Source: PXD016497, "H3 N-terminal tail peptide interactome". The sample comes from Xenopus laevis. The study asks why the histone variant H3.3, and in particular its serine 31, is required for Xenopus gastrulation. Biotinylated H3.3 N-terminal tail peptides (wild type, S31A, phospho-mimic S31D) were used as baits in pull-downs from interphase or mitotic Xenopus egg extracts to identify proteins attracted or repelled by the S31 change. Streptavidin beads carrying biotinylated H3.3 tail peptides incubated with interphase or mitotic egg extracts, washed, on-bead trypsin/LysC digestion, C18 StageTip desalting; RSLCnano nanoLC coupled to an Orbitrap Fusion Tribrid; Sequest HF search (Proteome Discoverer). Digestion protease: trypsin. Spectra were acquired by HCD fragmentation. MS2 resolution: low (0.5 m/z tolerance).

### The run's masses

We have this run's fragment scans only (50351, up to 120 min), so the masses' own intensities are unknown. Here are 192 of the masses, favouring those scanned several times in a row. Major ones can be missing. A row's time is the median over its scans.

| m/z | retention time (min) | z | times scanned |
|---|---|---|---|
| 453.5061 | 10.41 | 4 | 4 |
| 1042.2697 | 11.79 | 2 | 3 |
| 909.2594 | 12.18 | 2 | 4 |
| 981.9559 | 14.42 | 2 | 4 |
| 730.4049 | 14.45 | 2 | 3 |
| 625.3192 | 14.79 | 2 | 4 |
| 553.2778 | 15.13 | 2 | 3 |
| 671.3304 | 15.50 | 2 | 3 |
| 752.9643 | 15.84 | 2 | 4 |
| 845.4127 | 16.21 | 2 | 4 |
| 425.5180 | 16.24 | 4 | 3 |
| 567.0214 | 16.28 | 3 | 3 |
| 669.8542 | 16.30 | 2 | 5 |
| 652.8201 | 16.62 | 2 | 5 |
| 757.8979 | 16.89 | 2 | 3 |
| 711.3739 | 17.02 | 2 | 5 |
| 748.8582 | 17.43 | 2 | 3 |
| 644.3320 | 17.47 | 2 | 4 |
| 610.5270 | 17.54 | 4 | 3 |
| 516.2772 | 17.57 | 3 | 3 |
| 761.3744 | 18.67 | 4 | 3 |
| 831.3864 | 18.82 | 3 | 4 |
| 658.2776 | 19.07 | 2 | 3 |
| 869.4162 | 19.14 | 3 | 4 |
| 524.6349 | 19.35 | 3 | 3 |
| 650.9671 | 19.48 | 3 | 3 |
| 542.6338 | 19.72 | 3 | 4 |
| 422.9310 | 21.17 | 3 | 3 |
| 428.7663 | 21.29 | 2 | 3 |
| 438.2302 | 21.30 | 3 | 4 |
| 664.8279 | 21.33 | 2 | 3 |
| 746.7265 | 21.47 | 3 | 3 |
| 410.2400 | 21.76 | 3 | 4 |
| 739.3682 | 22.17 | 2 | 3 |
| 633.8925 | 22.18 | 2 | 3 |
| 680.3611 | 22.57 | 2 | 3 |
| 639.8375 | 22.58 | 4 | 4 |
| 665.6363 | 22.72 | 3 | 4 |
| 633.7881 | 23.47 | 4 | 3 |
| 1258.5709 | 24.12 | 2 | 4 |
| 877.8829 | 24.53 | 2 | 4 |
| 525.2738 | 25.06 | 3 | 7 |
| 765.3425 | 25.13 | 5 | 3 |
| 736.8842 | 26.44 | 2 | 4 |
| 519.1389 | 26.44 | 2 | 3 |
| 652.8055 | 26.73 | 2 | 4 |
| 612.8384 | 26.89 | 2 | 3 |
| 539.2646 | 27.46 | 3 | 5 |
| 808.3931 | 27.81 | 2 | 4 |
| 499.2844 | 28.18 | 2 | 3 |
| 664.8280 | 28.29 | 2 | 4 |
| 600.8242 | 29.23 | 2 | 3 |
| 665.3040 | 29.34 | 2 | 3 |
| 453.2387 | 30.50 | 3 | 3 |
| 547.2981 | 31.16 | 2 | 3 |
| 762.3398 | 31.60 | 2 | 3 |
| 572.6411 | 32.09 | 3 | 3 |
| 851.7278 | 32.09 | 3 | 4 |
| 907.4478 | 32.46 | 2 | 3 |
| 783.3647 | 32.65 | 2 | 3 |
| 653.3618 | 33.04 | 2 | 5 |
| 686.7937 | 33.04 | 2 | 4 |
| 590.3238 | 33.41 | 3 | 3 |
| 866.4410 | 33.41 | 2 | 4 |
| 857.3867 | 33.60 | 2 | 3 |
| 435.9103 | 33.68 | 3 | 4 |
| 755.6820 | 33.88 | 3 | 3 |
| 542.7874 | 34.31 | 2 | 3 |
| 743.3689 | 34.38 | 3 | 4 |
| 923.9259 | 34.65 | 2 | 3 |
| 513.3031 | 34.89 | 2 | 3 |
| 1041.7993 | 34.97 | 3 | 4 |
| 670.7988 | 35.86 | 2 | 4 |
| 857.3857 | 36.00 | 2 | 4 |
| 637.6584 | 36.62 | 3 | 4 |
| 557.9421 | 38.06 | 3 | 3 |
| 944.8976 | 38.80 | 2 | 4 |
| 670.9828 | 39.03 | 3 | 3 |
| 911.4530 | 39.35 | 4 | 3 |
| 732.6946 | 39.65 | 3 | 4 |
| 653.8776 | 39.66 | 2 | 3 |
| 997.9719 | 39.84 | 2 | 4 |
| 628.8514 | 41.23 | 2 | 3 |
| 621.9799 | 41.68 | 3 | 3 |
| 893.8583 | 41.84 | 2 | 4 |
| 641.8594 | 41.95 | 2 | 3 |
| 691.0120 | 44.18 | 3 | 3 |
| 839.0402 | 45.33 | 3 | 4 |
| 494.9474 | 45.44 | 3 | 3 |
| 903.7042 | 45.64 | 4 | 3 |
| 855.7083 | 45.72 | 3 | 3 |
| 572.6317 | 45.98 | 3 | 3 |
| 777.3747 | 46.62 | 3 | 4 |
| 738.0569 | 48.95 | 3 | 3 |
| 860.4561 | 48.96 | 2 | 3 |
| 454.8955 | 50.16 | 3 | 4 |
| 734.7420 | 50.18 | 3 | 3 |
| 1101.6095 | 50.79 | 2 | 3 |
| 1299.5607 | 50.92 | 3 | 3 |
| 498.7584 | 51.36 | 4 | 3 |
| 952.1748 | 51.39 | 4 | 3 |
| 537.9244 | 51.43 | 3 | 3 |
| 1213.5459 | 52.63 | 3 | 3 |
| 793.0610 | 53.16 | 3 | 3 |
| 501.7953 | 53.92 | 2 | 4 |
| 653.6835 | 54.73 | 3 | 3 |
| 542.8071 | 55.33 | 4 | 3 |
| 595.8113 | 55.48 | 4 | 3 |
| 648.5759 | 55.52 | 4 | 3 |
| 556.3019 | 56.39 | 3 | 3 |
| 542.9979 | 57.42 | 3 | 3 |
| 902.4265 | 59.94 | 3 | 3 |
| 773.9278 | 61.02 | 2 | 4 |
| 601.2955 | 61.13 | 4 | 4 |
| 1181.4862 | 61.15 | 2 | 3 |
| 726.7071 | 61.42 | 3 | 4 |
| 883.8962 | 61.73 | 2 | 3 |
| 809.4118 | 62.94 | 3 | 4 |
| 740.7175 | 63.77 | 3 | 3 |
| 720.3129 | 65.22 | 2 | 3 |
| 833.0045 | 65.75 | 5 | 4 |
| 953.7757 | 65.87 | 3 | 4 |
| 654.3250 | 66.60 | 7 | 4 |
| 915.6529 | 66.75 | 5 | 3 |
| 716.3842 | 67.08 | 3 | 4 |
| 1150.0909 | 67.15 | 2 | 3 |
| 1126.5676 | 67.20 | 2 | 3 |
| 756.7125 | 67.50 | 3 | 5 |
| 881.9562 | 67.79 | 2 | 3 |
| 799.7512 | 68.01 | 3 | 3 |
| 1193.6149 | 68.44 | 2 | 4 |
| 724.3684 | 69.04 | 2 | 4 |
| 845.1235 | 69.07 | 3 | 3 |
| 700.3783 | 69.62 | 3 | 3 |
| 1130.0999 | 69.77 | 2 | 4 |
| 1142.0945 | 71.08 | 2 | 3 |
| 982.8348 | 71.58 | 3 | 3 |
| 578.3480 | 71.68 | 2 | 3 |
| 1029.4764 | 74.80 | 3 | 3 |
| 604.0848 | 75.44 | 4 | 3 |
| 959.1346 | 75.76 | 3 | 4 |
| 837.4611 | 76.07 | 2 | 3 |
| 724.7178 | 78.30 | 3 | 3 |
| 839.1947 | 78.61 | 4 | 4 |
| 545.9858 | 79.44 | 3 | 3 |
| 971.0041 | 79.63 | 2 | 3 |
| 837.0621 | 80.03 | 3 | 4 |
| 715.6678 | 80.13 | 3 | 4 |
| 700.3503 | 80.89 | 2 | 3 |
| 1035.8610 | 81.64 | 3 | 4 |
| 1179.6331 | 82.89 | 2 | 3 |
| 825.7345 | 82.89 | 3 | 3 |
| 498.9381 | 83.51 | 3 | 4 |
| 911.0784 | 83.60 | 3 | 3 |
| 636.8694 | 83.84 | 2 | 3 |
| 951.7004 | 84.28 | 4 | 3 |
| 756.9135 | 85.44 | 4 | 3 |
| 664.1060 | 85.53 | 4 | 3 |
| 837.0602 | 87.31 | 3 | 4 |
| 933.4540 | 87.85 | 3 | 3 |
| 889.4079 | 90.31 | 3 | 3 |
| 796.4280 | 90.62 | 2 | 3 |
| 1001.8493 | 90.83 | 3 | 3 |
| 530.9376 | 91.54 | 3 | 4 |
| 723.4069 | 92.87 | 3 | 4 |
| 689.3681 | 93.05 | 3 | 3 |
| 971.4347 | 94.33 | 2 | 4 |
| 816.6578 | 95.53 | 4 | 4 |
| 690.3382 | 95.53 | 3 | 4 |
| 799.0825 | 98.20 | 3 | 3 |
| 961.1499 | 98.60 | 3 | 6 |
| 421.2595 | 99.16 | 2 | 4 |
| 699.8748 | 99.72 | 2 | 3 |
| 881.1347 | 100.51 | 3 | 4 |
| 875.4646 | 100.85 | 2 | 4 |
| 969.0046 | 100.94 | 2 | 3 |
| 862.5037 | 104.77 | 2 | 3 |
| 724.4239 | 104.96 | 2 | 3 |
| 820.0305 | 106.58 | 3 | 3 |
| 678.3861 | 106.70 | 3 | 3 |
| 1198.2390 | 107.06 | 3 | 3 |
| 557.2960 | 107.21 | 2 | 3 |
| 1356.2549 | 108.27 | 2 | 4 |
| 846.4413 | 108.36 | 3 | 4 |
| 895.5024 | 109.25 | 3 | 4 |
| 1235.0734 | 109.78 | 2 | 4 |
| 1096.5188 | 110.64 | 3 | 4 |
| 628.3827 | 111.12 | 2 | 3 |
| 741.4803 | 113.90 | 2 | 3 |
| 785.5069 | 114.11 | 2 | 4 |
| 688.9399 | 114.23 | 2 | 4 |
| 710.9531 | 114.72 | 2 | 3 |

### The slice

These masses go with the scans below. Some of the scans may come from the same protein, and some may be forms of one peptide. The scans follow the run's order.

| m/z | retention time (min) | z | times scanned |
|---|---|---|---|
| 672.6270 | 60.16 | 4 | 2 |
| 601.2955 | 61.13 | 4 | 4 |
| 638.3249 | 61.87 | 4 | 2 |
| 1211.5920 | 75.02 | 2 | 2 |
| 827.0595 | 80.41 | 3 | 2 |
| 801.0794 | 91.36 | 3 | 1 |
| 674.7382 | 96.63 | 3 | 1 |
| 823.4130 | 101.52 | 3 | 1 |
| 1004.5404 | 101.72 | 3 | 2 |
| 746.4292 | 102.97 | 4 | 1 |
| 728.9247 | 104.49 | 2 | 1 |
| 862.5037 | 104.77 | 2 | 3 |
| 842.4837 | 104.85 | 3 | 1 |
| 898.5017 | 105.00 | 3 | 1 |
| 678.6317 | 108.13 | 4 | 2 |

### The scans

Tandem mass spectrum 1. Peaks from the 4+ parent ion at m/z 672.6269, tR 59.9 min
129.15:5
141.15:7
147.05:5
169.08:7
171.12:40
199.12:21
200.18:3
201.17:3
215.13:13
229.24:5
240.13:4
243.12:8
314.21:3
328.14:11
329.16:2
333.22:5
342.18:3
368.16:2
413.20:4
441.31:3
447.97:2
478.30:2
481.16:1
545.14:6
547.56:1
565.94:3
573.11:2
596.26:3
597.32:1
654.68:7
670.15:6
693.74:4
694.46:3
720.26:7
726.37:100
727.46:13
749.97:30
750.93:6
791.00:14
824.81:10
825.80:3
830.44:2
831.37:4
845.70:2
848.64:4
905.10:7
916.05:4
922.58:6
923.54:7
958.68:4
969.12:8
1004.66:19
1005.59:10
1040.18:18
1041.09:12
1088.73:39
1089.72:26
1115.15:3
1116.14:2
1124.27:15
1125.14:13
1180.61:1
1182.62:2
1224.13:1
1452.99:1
Interpreted peaks: y1 +K = 147.05 | y3 +SV = 333.22 | y13^2+ = 791.00 | y14^2+ +D = 848.64 | y15^2+ +L = 905.10 | y16^2+ +Q = 969.12 | y17^2+ +A = 1004.66 | y18^2+ +A = 1040.18 | y19^2+ +P = 1088.73 | y19^3+ = 726.37 | y20^2+ +A = 1124.27 | y20^3+ = 749.97 | b2 +VV = 199.12 | b3 +E = 328.14 | b4 +I = 441.31 | y1-H2O = 129.15 | y2-NH3 = 229.24 | y20-H2O^2+ = 1115.15 | a2 = 171.12 | y22-H2O^3+ or y22-NH3^3+ = 824.81
Assignment: VVEIAPAAQLDLQLRDRLTHDSVK (confidence 99%)
From: a variant or close relative of Pyruvate carboxylase (LOC108715122, A0A1L8GCZ4)

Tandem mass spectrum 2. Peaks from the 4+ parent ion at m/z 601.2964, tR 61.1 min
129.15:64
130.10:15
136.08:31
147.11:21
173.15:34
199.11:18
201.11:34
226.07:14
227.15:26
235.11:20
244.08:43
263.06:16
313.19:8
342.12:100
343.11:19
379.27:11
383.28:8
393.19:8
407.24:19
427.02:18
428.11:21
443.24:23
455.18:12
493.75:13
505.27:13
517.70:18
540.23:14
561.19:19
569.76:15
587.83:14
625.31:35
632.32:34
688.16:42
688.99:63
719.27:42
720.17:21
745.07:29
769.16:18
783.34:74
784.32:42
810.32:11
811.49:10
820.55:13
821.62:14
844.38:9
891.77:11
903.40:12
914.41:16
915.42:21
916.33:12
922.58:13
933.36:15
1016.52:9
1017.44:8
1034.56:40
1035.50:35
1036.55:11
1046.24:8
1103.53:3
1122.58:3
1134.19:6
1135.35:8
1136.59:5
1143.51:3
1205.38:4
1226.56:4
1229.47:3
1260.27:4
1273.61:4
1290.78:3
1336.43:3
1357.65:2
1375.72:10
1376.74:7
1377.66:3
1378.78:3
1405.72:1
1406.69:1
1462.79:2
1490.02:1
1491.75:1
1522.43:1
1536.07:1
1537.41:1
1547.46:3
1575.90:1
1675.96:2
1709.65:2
Interpreted peaks: y1 +K = 147.11 | y2 +P = 244.08 | y3 +Y = 407.24 | y5 +AM(ox) = 625.31 | y5^2+ = 313.19 | y7 +SA = 783.34 | y8 +M = 914.41 | b7 = 820.55 | b8 +I = 933.36 | b9 +T = 1034.56 | b9^2+ = 517.70 | b12 +PED = 1375.72 | b12^2+ = 688.16 | b13^2+ +I = 745.07 | b14^2+ +M = 810.32 | b15^3+ +S = 569.76 | y1-H2O = 129.15 | y2-H2O = 226.07 | y2-NH3 = 227.15 | b8-H2O = 915.42 | b9-H2O = 1016.52 | b12-H2O = 1357.65 | imm. Y = 136.08 | y7 isotope = 784.32 | b8-H2O isotope = 916.33 | b12 isotope = 1376.74
Assignment: LKGKYDDITPEDIMSAAM(ox)YPK (confidence 99%)
From: a variant or close relative of Pyruvate carboxylase (LOC108715122, A0A1L8GCZ4)

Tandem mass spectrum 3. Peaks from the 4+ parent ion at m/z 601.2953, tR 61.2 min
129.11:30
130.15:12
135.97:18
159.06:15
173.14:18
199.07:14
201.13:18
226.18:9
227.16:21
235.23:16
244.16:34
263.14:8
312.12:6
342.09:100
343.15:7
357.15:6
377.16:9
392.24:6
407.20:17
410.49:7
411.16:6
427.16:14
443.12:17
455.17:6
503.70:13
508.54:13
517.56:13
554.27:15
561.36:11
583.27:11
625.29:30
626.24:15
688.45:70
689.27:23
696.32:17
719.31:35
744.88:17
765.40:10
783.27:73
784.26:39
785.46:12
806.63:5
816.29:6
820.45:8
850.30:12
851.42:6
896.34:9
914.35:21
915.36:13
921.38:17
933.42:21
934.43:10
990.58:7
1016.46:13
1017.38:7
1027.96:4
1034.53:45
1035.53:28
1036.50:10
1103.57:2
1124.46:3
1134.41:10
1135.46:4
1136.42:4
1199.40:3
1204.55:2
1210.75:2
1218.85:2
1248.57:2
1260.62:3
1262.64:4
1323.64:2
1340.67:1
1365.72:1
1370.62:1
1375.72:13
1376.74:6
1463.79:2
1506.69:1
The same precursor as scan 2 and at about the same time. Shared peaks include that scan's b12, b12^2+, b13^2+, y2, y3, y5, y7 and y8.
Interpreted peaks: y2 +PK = 244.16 | y3 +Y = 407.20 | y4 +M(ox) = 554.27 | y5 +A = 625.29 | y6 +A = 696.32 | y7 +S = 783.27 | y7^2+ = 392.24 | y8 +M = 914.35 | b4 = 427.16 | b7 +YDD = 820.45 | b7^2+ = 411.16 | b8 +I = 933.42 | b9 +T = 1034.53 | b11 +PE = 1260.62 | b12 +D = 1375.72 | b12^2+ = 688.45 | b13^2+ +I = 744.88 | y1-H2O = 129.11 | y2-H2O = 226.18 | y2-NH3 = 227.16 | y7-H2O = 765.40 | y8-H2O = 896.34 | y10-H2O = 1124.46 | b9-H2O = 1016.46 | imm. Y = 135.97 | y5 isotope = 626.24 | y7 isotope = 784.26 | y8 isotope = 915.36 | b8 isotope = 934.43 | b9-H2O isotope = 1017.38 | b9 isotope = 1035.53 | b12 isotope = 1376.74
Assignment: LKGKYDDITPEDIMSAAM(ox)YPK (confidence 99%)
From: a variant or close relative of Pyruvate carboxylase (LOC108715122, A0A1L8GCZ4)

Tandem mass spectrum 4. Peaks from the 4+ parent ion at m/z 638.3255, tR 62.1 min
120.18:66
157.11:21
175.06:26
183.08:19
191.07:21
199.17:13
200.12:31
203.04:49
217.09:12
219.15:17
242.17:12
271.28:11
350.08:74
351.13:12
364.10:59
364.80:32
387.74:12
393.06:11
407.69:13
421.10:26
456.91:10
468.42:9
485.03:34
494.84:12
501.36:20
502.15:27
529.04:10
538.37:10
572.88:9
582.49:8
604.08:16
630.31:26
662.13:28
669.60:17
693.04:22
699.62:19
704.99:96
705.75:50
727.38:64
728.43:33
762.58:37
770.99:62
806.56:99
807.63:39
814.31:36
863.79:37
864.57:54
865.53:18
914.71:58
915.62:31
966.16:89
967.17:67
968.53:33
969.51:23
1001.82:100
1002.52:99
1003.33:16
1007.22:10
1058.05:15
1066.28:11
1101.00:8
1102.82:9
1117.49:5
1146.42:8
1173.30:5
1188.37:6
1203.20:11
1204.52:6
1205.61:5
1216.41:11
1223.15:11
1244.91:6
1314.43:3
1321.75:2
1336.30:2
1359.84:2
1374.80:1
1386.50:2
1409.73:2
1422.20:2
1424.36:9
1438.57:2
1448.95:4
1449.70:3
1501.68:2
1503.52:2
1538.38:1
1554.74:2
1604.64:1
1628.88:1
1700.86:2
Interpreted peaks: y4 = 501.36 | y5 +E = 630.31 | y6 +P = 727.38 | y6^2+ = 364.10 | y7 +S = 814.31 | y7^2+ = 407.69 | y9 +GP = 968.53 | y12^2+ +RFI = 693.04 | y14^2+ +GV = 770.99 | y15^2+ +A = 806.56 | y16^2+ +D = 863.79 | y17^2+ +T = 914.71 | y18^2+ +C = 966.16 | y19^2+ +A = 1001.82 | y21^2+ +AQ = 1101.00 | b2 +SD = 203.04 | b3 +F = 350.08 | b4 +A = 421.10 | y23-H2O^2+ = 1223.15 | a2 = 175.06 | b13^2+ or y19-H2O^3+ = 662.13 | imm. F = 120.18 | b3 isotope = 351.13 | y6 isotope = 728.43 | y9 isotope = 969.51
Assignment: SDFAQACTDAGVRFIGPSPEVVRK (confidence 99%)
From: Pyruvate carboxylase (LOC108715122, A0A1L8GCZ4)

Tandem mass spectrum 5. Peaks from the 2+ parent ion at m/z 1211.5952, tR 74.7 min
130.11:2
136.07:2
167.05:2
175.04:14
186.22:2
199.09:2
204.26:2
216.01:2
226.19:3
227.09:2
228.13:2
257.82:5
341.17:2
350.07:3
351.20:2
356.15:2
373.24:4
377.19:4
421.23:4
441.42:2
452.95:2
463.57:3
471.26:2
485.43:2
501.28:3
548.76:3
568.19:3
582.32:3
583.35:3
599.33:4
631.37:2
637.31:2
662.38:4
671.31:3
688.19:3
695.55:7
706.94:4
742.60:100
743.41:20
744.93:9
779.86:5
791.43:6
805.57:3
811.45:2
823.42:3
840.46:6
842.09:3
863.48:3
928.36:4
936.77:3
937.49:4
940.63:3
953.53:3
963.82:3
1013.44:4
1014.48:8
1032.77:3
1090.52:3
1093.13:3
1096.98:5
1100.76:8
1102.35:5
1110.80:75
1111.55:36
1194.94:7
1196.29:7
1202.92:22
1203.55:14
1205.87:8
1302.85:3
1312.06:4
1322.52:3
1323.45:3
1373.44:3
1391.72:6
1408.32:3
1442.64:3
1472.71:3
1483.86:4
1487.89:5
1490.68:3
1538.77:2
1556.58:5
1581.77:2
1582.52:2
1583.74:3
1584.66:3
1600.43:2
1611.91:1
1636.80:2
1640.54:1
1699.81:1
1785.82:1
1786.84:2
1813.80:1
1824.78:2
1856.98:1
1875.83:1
Compared with scan 4, this peptide measures about 128.10 Da lighter. The peaks in common include that scan's b3 and b4. Shifted by that mass, divided by the ion's charge: scan 4's y4 to 373.24 (y3 here), y6 to 599.33 (y5 here), y9 to 840.46 (y8 here), y14^2+ to 706.94 (y13^2+ here), y15^2+ to 742.60 (y14^2+ here).
Interpreted peaks: y3 +VVR = 373.24 | y5 +PE = 599.33 | y8 +GPS = 840.46 | y9 +I = 953.53 | y10 +F = 1100.76 | y13^2+ +GVR = 706.94 | y14 +A = 1483.86 | y14^2+ = 742.60 | y18^2+ = 937.49 | y21^2+ +FAQ = 1110.80 | b3 +SDF = 350.07 | b4 +A = 421.23 | b13 = 1322.52 | y3-NH3 = 356.15 | y5-NH3 = 582.32 | y8-NH3 = 823.42 | y15-NH3 = 1581.77 | y1 or a2 = 175.04 | precursor-H2O^2+ = 1202.92 | precursor-NH3^2+ = 1203.55 | b13 isotope = 1323.45
Assignment: SDFAQACTDAGVRFIGPSPEVVR (confidence 99%)
From: Pyruvate carboxylase (LOC108715122, A0A1L8GCZ4)

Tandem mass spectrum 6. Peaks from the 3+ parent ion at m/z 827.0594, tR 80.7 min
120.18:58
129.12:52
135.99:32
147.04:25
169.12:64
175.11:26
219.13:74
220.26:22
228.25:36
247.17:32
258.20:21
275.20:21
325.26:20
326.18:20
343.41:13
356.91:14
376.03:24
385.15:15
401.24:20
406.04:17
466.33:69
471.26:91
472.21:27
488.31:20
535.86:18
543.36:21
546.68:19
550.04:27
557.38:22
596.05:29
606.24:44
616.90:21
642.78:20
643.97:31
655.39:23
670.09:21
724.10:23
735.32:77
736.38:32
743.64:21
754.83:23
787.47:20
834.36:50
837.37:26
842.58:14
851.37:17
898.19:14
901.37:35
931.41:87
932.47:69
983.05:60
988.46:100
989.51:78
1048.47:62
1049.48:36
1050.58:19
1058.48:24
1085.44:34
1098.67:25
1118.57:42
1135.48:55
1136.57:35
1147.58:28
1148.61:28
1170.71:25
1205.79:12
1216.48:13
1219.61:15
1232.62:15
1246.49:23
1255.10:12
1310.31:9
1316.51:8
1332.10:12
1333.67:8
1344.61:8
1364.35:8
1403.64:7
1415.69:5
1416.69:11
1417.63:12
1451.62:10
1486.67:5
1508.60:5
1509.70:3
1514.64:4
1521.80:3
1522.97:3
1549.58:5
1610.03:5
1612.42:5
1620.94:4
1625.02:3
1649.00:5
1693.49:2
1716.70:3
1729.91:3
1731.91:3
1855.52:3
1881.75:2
Interpreted peaks: y1 +R = 175.11 | y5 = 606.24 | y6 +E = 735.32 | y7 +V = 834.36 | y8 +P = 931.41 | y8^2+ = 466.33 | y9 +G = 988.46 | y10 +F = 1135.48 | y15^2+ = 842.58 | b2 +VF = 247.17 | b3 +E = 376.03 | b8 = 1058.48 | b10 +GT = 1216.48 | b11 +Q = 1344.61 | y2-H2O = 258.20 | y13-H2O = 1403.64 | a2 = 219.13 | imm. F = 120.18 | imm. Y = 135.99 | y6 isotope = 736.38 | y9 isotope = 989.51 | y10 isotope = 1136.57
Assignment: VFEEYKDFGTQFGPVECLNTR (confidence 99%)
From: a variant or close relative of Pyruvate carboxylase (LOC108715122, A0A1L8GCZ4)

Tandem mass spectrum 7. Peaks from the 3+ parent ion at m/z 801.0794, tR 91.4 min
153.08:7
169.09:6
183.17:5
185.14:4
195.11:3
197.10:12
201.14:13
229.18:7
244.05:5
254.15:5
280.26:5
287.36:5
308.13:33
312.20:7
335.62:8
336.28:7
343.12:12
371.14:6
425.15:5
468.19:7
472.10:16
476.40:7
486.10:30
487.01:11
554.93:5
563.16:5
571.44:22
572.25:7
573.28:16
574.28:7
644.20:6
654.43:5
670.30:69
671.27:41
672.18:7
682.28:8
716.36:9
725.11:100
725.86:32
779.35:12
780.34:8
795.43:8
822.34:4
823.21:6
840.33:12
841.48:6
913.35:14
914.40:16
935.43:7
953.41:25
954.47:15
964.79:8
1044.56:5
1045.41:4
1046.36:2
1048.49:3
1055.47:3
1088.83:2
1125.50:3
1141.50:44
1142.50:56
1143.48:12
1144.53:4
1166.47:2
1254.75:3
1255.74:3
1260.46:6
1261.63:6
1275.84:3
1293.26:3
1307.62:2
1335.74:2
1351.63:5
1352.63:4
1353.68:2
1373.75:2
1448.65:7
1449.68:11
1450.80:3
Interpreted peaks: y5 = 573.28 | y6 +P = 670.30 | y6^2+ = 335.62 | y8 +NE = 913.35 | y9 +M = 1044.56 | y10 +P = 1141.50 | y10^2+ = 571.44 | y12 +PI = 1351.63 | y13 +P = 1448.65 | y13^2+ = 725.11 | b4 = 343.12 | b7 +SVD = 644.20 | b9 +PV = 840.33 | b10 +I = 953.41 | b10-H2O = 935.43 | y13-NH3^2+ or y13-H2O^2+ = 716.36 | b9 isotope = 841.48 | b10 isotope = 954.47 | y9 isotope = 1045.41 | y12 isotope = 1352.63
Assignment: ASPSSVDPVIPPIPMNEPPPGFR (confidence 99%)
From: a variant or close relative of Pyruvate carboxylase (LOC108715122, A0A1L8GCZ4)

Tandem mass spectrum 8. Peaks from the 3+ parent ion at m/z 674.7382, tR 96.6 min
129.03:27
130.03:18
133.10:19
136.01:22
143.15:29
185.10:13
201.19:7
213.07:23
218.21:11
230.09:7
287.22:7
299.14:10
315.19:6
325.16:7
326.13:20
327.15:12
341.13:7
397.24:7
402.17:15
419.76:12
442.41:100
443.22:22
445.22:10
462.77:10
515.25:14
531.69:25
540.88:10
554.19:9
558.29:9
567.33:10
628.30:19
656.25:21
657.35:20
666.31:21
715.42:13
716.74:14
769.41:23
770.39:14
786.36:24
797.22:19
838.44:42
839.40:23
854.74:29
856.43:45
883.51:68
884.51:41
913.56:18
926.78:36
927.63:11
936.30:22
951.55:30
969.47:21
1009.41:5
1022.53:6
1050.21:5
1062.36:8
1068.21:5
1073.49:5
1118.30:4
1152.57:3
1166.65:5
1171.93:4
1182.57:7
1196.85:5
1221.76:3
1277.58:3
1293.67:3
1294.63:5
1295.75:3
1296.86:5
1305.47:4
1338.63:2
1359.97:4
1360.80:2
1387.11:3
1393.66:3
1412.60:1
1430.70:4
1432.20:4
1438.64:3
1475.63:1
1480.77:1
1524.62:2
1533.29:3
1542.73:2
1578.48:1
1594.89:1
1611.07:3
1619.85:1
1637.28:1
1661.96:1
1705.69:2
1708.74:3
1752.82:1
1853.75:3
Interpreted peaks: y2 +AK = 218.21 | y4 +KV = 445.22 | y5 +I = 558.29 | y7 +DI = 786.36 | y8 +P = 883.51 | y8^2+ = 442.41 | y11 +LSI = 1196.85 | y12 +Y = 1359.97 | y13 +A = 1430.70 | y17^2+ = 926.78 | y1-H2O = 129.03 | y2-NH3 = 201.19 | y3-H2O = 299.14 | y7-NH3 = 769.41 | a2 = 143.15 | imm. Y = 136.01 | y7-NH3 isotope = 770.39 | y8 isotope = 884.51 | y12 isotope = 1360.80
Assignment: GLPPVQAYLSIPDIIKVAK (confidence 99%)
From: a variant or close relative of Pyruvate carboxylase (LOC108715122, A0A1L8GCZ4)

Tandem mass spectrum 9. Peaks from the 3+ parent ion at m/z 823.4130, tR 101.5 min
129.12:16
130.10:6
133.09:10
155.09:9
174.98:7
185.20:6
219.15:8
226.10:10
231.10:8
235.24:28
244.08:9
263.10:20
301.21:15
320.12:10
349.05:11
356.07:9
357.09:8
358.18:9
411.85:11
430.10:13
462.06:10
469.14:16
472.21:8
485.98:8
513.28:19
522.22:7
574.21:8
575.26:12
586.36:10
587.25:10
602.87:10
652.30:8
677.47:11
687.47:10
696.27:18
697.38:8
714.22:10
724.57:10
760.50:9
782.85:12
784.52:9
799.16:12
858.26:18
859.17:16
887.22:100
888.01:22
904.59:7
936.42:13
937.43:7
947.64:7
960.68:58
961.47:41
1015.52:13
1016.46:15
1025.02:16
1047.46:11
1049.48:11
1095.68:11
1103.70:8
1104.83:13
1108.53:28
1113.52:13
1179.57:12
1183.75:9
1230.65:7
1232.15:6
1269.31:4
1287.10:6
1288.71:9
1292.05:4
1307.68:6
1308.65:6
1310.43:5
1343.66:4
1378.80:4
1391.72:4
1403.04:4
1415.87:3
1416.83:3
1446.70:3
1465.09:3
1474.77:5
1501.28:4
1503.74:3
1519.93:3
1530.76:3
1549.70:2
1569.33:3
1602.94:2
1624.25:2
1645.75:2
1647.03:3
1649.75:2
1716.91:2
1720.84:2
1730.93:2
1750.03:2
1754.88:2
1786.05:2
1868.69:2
Interpreted peaks: y2 +PK = 244.08 | y3 +G = 301.21 | y13 = 1519.93 | y13^2+ = 760.50 | y15^2+ +PV = 858.26 | y16^2+ +G = 887.22 | y17^2+ +F = 960.68 | y18^2+ +Q = 1025.02 | y20^2+ +GT = 1103.70 | b2 +DF = 263.10 | b3 +G = 320.12 | b6 +TQF = 696.27 | b20^2+ = 1113.52 | y1-H2O = 129.12 | y2-H2O = 226.10 | y18-H2O^2+ = 1015.52 | a2 = 235.24 | y4 or y11^3+ = 430.10 | b6 isotope = 697.38
Assignment: DFGTQFGPVECLNTRLFLEGPK (confidence 90%)
From: a variant or close relative of Pyruvate carboxylase (LOC108715122, A0A1L8GCZ4)

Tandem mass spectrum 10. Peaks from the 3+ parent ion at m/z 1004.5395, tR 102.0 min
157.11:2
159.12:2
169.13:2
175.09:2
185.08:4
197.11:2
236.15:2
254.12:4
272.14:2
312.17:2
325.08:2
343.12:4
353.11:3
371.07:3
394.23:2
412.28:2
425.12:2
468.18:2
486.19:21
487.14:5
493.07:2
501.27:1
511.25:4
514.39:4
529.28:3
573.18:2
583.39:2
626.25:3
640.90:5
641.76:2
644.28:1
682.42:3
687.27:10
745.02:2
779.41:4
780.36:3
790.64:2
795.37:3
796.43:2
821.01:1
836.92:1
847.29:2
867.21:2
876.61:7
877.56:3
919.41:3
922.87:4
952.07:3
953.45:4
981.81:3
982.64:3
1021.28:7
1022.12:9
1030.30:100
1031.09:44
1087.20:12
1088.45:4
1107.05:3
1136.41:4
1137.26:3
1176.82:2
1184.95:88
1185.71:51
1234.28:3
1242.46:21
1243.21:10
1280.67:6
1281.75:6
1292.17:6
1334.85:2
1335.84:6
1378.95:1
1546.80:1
Relative to scan 7, the neutral mass is about 610.38 Da heavier. The peaks in common include that scan's b4 and b10. Shifted by that mass, divided by the ion's charge: that scan's y6 to 1280.67 (y11 here), y6^2+ to 640.90 (y11^2+ here), y10^2+ to 876.61 (y15^2+ here), y13^2+ to 1030.30 (y18^2+ here).
Interpreted peaks: y1 +R = 175.09 | y4 +ILL = 514.39 | y11 = 1280.67 | y11^2+ = 640.90 | y15^2+ = 876.61 | y17^2+ +PI = 981.81 | y18^2+ +P = 1030.30 | y18^3+ = 687.27 | y20^2+ +VI = 1136.41 | y21^2+ +P = 1184.95 | y22^2+ +D = 1242.46 | y26^3+ = 952.07 | b4 = 343.12 | b6 +SV = 529.28 | b10 = 953.45 | b5-H2O = 412.28 | b6-H2O = 511.25 | b7-H2O = 626.25 | y11 isotope = 1281.75
Assignment: ASPSSVDPVIPPIPMNEPPPGFRDILLR (confidence 90%)
From: a variant or close relative of Pyruvate carboxylase (LOC108715122, A0A1L8GCZ4)

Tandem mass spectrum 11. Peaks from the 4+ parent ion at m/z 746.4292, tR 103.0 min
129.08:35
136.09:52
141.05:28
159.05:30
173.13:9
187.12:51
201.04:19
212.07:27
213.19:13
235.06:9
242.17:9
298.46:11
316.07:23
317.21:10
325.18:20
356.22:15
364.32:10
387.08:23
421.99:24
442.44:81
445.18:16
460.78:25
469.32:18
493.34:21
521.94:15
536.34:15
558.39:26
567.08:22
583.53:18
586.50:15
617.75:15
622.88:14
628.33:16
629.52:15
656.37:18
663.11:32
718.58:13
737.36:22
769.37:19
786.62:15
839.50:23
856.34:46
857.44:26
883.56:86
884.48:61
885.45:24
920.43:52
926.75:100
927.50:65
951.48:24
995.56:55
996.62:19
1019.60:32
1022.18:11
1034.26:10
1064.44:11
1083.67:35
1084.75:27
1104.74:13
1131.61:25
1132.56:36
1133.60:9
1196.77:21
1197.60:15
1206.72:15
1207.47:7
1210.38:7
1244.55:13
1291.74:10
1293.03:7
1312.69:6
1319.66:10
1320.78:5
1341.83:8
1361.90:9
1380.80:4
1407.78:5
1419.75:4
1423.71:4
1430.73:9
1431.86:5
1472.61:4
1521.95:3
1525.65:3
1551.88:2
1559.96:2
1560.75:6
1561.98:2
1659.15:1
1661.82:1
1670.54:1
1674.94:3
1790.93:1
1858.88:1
Relative to scan 8, the neutral mass is about 960.49 Da heavier. Shared peaks include that scan's y4, y5, y7, y8, y8^2+, y11, y13 and y17^2+.
Interpreted peaks: y3 +VAK = 317.21 | y4 +K = 445.18 | y5 +I = 558.39 | y7 +DI = 786.62 | y8 +P = 883.56 | y8^2+ = 442.44 | y9 +I = 996.62 | y10 +S = 1083.67 | y11 +L = 1196.77 | y13 +AY = 1430.73 | y17^2+ = 926.75 | b2 +AD = 187.12 | b3 +E = 316.07 | b4 +A = 387.08 | b11 = 1131.61 | y1-H2O = 129.08 | y2-NH3 = 201.04 | y12-H2O = 1341.83 | b14-NH3 = 1407.78 | a2 = 159.05 | imm. Y = 136.09 | y8 isotope = 884.48 | y10 isotope = 1084.75 | y11 isotope = 1197.60 | y13 isotope = 1431.86
Assignment: ADEAYLIGKGLPPVQAYLSIPDIIKVAK (confidence 99%)
From: a variant or close relative of Pyruvate carboxylase (LOC108715122, A0A1L8GCZ4)

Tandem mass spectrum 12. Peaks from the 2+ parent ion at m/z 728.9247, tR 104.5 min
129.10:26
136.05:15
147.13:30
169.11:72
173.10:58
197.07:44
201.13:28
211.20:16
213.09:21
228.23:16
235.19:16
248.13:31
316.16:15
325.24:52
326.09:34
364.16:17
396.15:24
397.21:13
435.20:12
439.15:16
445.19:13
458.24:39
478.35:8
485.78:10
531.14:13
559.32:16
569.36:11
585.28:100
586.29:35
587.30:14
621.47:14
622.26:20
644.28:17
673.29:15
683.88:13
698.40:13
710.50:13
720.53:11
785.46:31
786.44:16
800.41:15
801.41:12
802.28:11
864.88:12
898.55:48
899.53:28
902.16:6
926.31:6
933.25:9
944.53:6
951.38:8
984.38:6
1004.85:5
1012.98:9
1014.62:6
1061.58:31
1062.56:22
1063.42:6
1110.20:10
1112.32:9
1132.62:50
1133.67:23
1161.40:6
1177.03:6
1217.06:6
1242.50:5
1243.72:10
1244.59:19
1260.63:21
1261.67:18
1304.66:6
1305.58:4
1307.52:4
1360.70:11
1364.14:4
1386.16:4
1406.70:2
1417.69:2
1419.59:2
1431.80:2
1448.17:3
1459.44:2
Interpreted peaks: y1 +K = 147.13 | y5 = 585.28 | y6 +I = 698.40 | y7 +S = 785.46 | y8 +L = 898.55 | y9 +Y = 1061.58 | y10 +A = 1132.62 | y11 +Q = 1260.63 | b2 +PV = 197.07 | b3 +Q = 325.24 | b4 +A = 396.15 | b5 +Y = 559.32 | y1-H2O = 129.10 | y11-NH3 = 1243.72 | b9-H2O = 951.38 | a2 = 169.11 | imm. Y = 136.05 | y5 isotope = 586.29 | y7 isotope = 786.44 | y8 isotope = 899.53 | y9 isotope = 1062.56 | y10 isotope = 1133.67 | y11 isotope = 1261.67
Assignment: PVQAYLSIPDIIK (confidence 99%)
From: a variant or close relative of Pyruvate carboxylase (LOC108715122, A0A1L8GCZ4)

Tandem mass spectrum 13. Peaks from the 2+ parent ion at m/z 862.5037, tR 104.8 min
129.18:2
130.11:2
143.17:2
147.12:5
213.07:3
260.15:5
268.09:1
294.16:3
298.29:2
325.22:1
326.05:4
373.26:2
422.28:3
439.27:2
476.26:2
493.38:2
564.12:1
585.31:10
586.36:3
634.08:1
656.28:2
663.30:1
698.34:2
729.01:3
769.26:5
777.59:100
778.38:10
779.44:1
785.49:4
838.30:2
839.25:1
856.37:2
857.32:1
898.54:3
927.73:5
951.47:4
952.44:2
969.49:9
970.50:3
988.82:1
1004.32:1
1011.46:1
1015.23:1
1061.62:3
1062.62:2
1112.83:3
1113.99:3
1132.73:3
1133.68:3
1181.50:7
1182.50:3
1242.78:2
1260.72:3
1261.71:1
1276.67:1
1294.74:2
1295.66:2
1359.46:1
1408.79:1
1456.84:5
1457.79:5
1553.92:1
Against scan 12, the neutral mass is about 267.16 Da heavier. The peaks in common include scan 12's y1, y5, y7, y8, y9, y10 and y11.
Interpreted peaks: y1 +K = 147.12 | y2 +I = 260.15 | y3 +I = 373.26 | y5 +PD = 585.31 | y7 +SI = 785.49 | y8 +L = 898.54 | y9 +Y = 1061.62 | y10 +A = 1132.73 | y11 +Q = 1260.72 | y13 +PV = 1456.84 | y13^2+ = 729.01 | y14^2+ +P = 777.59 | y1-H2O = 129.18 | y5 isotope = 586.36 | y9 isotope = 1062.62 | y11 isotope = 1261.71 | y13 isotope = 1457.79
Assignment: GLPPVQAYLSIPDIIK (confidence 99%)
From: a variant or close relative of Pyruvate carboxylase (LOC108715122, A0A1L8GCZ4)

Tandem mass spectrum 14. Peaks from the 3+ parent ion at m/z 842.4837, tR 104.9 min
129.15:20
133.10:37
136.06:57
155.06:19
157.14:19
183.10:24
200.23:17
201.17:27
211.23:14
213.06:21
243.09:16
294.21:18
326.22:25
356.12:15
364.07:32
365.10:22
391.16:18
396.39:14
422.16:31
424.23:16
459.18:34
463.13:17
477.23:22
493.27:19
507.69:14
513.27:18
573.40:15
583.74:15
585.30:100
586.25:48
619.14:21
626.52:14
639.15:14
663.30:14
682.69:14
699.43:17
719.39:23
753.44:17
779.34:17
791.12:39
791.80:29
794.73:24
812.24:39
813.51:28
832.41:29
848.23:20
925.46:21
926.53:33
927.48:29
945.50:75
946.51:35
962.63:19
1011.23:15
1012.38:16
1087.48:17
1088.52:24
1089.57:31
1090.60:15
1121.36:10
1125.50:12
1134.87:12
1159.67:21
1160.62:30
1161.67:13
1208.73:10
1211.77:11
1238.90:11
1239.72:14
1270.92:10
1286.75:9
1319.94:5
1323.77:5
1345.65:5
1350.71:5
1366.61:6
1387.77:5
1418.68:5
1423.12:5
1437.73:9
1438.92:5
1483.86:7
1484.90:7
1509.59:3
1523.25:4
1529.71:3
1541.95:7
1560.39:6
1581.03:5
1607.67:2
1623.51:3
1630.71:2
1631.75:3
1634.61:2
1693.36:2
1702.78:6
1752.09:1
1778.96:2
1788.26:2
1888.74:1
Interpreted peaks: y5 = 585.30 | y7 +NI = 812.24 | y8 +L = 925.46 | y9 +Y = 1088.52 | y10 +A = 1159.67 | y13 +PVQ = 1483.86 | y14 +P = 1581.03 | y14^2+ = 791.12 | b2 +EA = 201.17 | b3 +Y = 364.07 | b4 +L = 477.23 | b8 = 832.41 | b9 +L = 945.50 | b13 = 1366.61 | b14 +A = 1437.73 | b14^2+ = 719.39 | y2-NH3 = 243.09 | y3-NH3 = 356.12 | b4-H2O = 459.18 | imm. Y = 136.06 | y5 isotope = 586.25 | b9 isotope = 946.51 | b14 isotope = 1438.92 | y13 isotope = 1484.90
Assignment: EAYLIGKGLPPVQAYLNIPDIIK (confidence 98%)
From: Pyruvate carboxylase (LOC108715122, A0A1L8GCZ4)

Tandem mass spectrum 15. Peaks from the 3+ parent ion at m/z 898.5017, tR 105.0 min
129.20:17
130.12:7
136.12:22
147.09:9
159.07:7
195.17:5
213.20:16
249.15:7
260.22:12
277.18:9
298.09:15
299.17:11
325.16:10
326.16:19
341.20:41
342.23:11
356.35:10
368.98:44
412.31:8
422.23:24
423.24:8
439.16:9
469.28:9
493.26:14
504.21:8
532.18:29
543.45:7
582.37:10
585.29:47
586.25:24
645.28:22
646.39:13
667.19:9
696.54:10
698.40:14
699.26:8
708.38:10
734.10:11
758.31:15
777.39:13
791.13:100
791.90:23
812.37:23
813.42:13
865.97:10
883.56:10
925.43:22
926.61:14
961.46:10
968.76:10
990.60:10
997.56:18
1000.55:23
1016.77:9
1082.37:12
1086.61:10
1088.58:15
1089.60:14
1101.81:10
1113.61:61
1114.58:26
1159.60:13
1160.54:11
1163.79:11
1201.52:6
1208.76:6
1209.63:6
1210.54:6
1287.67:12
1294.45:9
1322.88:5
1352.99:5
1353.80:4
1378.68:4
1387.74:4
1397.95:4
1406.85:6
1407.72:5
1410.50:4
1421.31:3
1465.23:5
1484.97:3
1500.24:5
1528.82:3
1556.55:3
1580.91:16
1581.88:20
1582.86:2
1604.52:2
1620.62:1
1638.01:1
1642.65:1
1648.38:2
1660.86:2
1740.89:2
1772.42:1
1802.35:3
Compared with scan 14, the neutral mass is about 168.05 Da heavier. Shared peaks include that scan's y5, y7, y9, y10, y14 and y14^2+. Shifted by that mass: that scan's b2 to 368.98 (b4 here), b3 to 532.18 (b5 here), b4 to 645.28 (b6 here), b8 to 1000.55 (b10 here), b9 to 1113.61 (b11 here).
Interpreted peaks: y1 +K = 147.09 | y2 +I = 260.22 | y5 +PDI = 585.29 | y6 +I = 698.40 | y7 +N = 812.37 | y9 +YL = 1088.58 | y10 +A = 1159.60 | y11 +Q = 1287.67 | y14 +PPV = 1580.91 | y14^2+ = 791.13 | y18^2+ = 968.76 | b3 +AD(-h2o)E = 298.09 | b4 +A = 368.98 | b5 +Y = 532.18 | b6 +L = 645.28 | b7 +I = 758.31 | b10 +GKG = 1000.55 | b11 +L = 1113.61 | b12 +P = 1210.54 | b14 +PV = 1406.85 | b23-H2O^2+ = 1208.76 | a4 = 341.20 | a5 = 504.21 | y8 or b9-H2O = 925.43 | imm. Y = 136.12 | y5 isotope = 586.25 | y6 isotope = 699.26 | y7 isotope = 813.42 | b11 isotope = 1114.58 | y10 isotope = 1160.54 | b14 isotope = 1407.72
Assignment: AD(-h2o)EAYLIGKGLPPVQAYLNIPDIIK (confidence 55%); else ADE(-h2o)AYLIGKGLPPVQAYLNIPDIIK (confidence 35%)
From: Pyruvate carboxylase (LOC108715122, A0A1L8GCZ4)

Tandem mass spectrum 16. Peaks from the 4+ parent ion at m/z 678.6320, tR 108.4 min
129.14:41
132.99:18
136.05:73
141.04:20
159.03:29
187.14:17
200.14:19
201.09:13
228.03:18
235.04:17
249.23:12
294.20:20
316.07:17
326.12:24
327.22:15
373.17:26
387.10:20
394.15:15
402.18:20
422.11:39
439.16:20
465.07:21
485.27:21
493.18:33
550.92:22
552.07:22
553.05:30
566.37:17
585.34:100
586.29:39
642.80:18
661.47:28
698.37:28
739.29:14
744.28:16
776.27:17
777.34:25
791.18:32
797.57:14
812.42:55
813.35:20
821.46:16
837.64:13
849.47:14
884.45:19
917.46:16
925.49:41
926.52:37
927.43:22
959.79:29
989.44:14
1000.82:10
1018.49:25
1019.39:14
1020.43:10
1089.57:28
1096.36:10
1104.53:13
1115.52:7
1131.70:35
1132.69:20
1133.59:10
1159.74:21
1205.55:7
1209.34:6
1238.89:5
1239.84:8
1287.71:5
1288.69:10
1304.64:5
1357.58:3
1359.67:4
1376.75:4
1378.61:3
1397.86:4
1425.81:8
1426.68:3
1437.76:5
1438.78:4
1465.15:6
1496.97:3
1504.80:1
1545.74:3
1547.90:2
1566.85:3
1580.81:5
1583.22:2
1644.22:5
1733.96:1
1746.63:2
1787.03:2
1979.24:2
Compared with scan 14, the neutral mass is about 186.07 Da heavier. Shared peaks include scan 14's y5, y7, y8, y10, y14 and y14^2+. Moved by the same mass: scan 14's b2 to 387.10 (b4 here), b8 to 1018.49 (b10 here), b9 to 1131.70 (b11 here).
Interpreted peaks: y3 +IIK = 373.17 | y5 +PD = 585.34 | y6 +I = 698.37 | y7 +N = 812.42 | y8 +L = 925.49 | y10 +AY = 1159.74 | y11 +Q = 1287.71 | y14 +PPV = 1580.81 | y14^2+ = 791.18 | b3 +ADE = 316.07 | b4 +A = 387.10 | b7 +YLI = 776.27 | b10 +GKG = 1018.49 | b11 +L = 1131.70 | b11^2+ = 566.37 | b15^2+ = 777.34 | b17 +AY = 1787.03 | y1-H2O = 129.14 | a2 = 159.03 | y3^2+ or b2 = 187.14 | imm. Y = 136.05 | y5 isotope = 586.29 | y7 isotope = 813.35 | b10 isotope = 1019.39 | b11 isotope = 1132.69
Assignment: ADEAYLIGKGLPPVQAYLNIPDIIK (confidence 99%)
From: Pyruvate carboxylase (LOC108715122, A0A1L8GCZ4)

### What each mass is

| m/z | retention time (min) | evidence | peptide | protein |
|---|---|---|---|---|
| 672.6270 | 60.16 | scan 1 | VVEIAPAAQLDLQLRDRLTHDSVK | a variant or close relative of Pyruvate carboxylase (A0A1L8GCZ4) |
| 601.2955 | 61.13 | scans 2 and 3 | LKGKYDDITPEDIMSAAM(ox)YPK | a variant or close relative of Pyruvate carboxylase (A0A1L8GCZ4) |
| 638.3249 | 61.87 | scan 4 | SDFAQACTDAGVRFIGPSPEVVRK | Pyruvate carboxylase (A0A1L8GCZ4) |
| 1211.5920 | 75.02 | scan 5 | SDFAQACTDAGVRFIGPSPEVVR | Pyruvate carboxylase (A0A1L8GCZ4) |
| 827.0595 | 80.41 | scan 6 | VFEEYKDFGTQFGPVECLNTR | a variant or close relative of Pyruvate carboxylase (A0A1L8GCZ4) |
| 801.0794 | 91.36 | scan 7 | ASPSSVDPVIPPIPMNEPPPGFR | a variant or close relative of Pyruvate carboxylase (A0A1L8GCZ4) |
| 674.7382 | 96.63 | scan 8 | GLPPVQAYLSIPDIIKVAK | a variant or close relative of Pyruvate carboxylase (A0A1L8GCZ4) |
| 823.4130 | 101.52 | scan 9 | DFGTQFGPVECLNTRLFLEGPK | a variant or close relative of Pyruvate carboxylase (A0A1L8GCZ4) |
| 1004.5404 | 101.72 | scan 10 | ASPSSVDPVIPPIPMNEPPPGFRDILLR | a variant or close relative of Pyruvate carboxylase (A0A1L8GCZ4) |
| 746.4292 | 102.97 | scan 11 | ADEAYLIGKGLPPVQAYLSIPDIIKVAK | a variant or close relative of Pyruvate carboxylase (A0A1L8GCZ4) |
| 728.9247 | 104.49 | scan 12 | PVQAYLSIPDIIK | a variant or close relative of Pyruvate carboxylase (A0A1L8GCZ4) |
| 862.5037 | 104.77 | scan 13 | GLPPVQAYLSIPDIIK | a variant or close relative of Pyruvate carboxylase (A0A1L8GCZ4) |
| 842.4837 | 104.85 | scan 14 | EAYLIGKGLPPVQAYLNIPDIIK | Pyruvate carboxylase (A0A1L8GCZ4) |
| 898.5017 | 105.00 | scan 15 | AD(-h2o)EAYLIGKGLPPVQAYLNIPDIIK (site uncertain) | Pyruvate carboxylase (A0A1L8GCZ4) |
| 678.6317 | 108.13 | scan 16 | ADEAYLIGKGLPPVQAYLNIPDIIK | Pyruvate carboxylase (A0A1L8GCZ4) |

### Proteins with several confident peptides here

- Scans 1, 2, 3, 4, 5, 6, 7, 8, 9, 10, 11, 12, 13, 14, 15 and 16: 14 peptides of Pyruvate carboxylase (LOC108715122, A0A1L8GCZ4) or of its close relatives.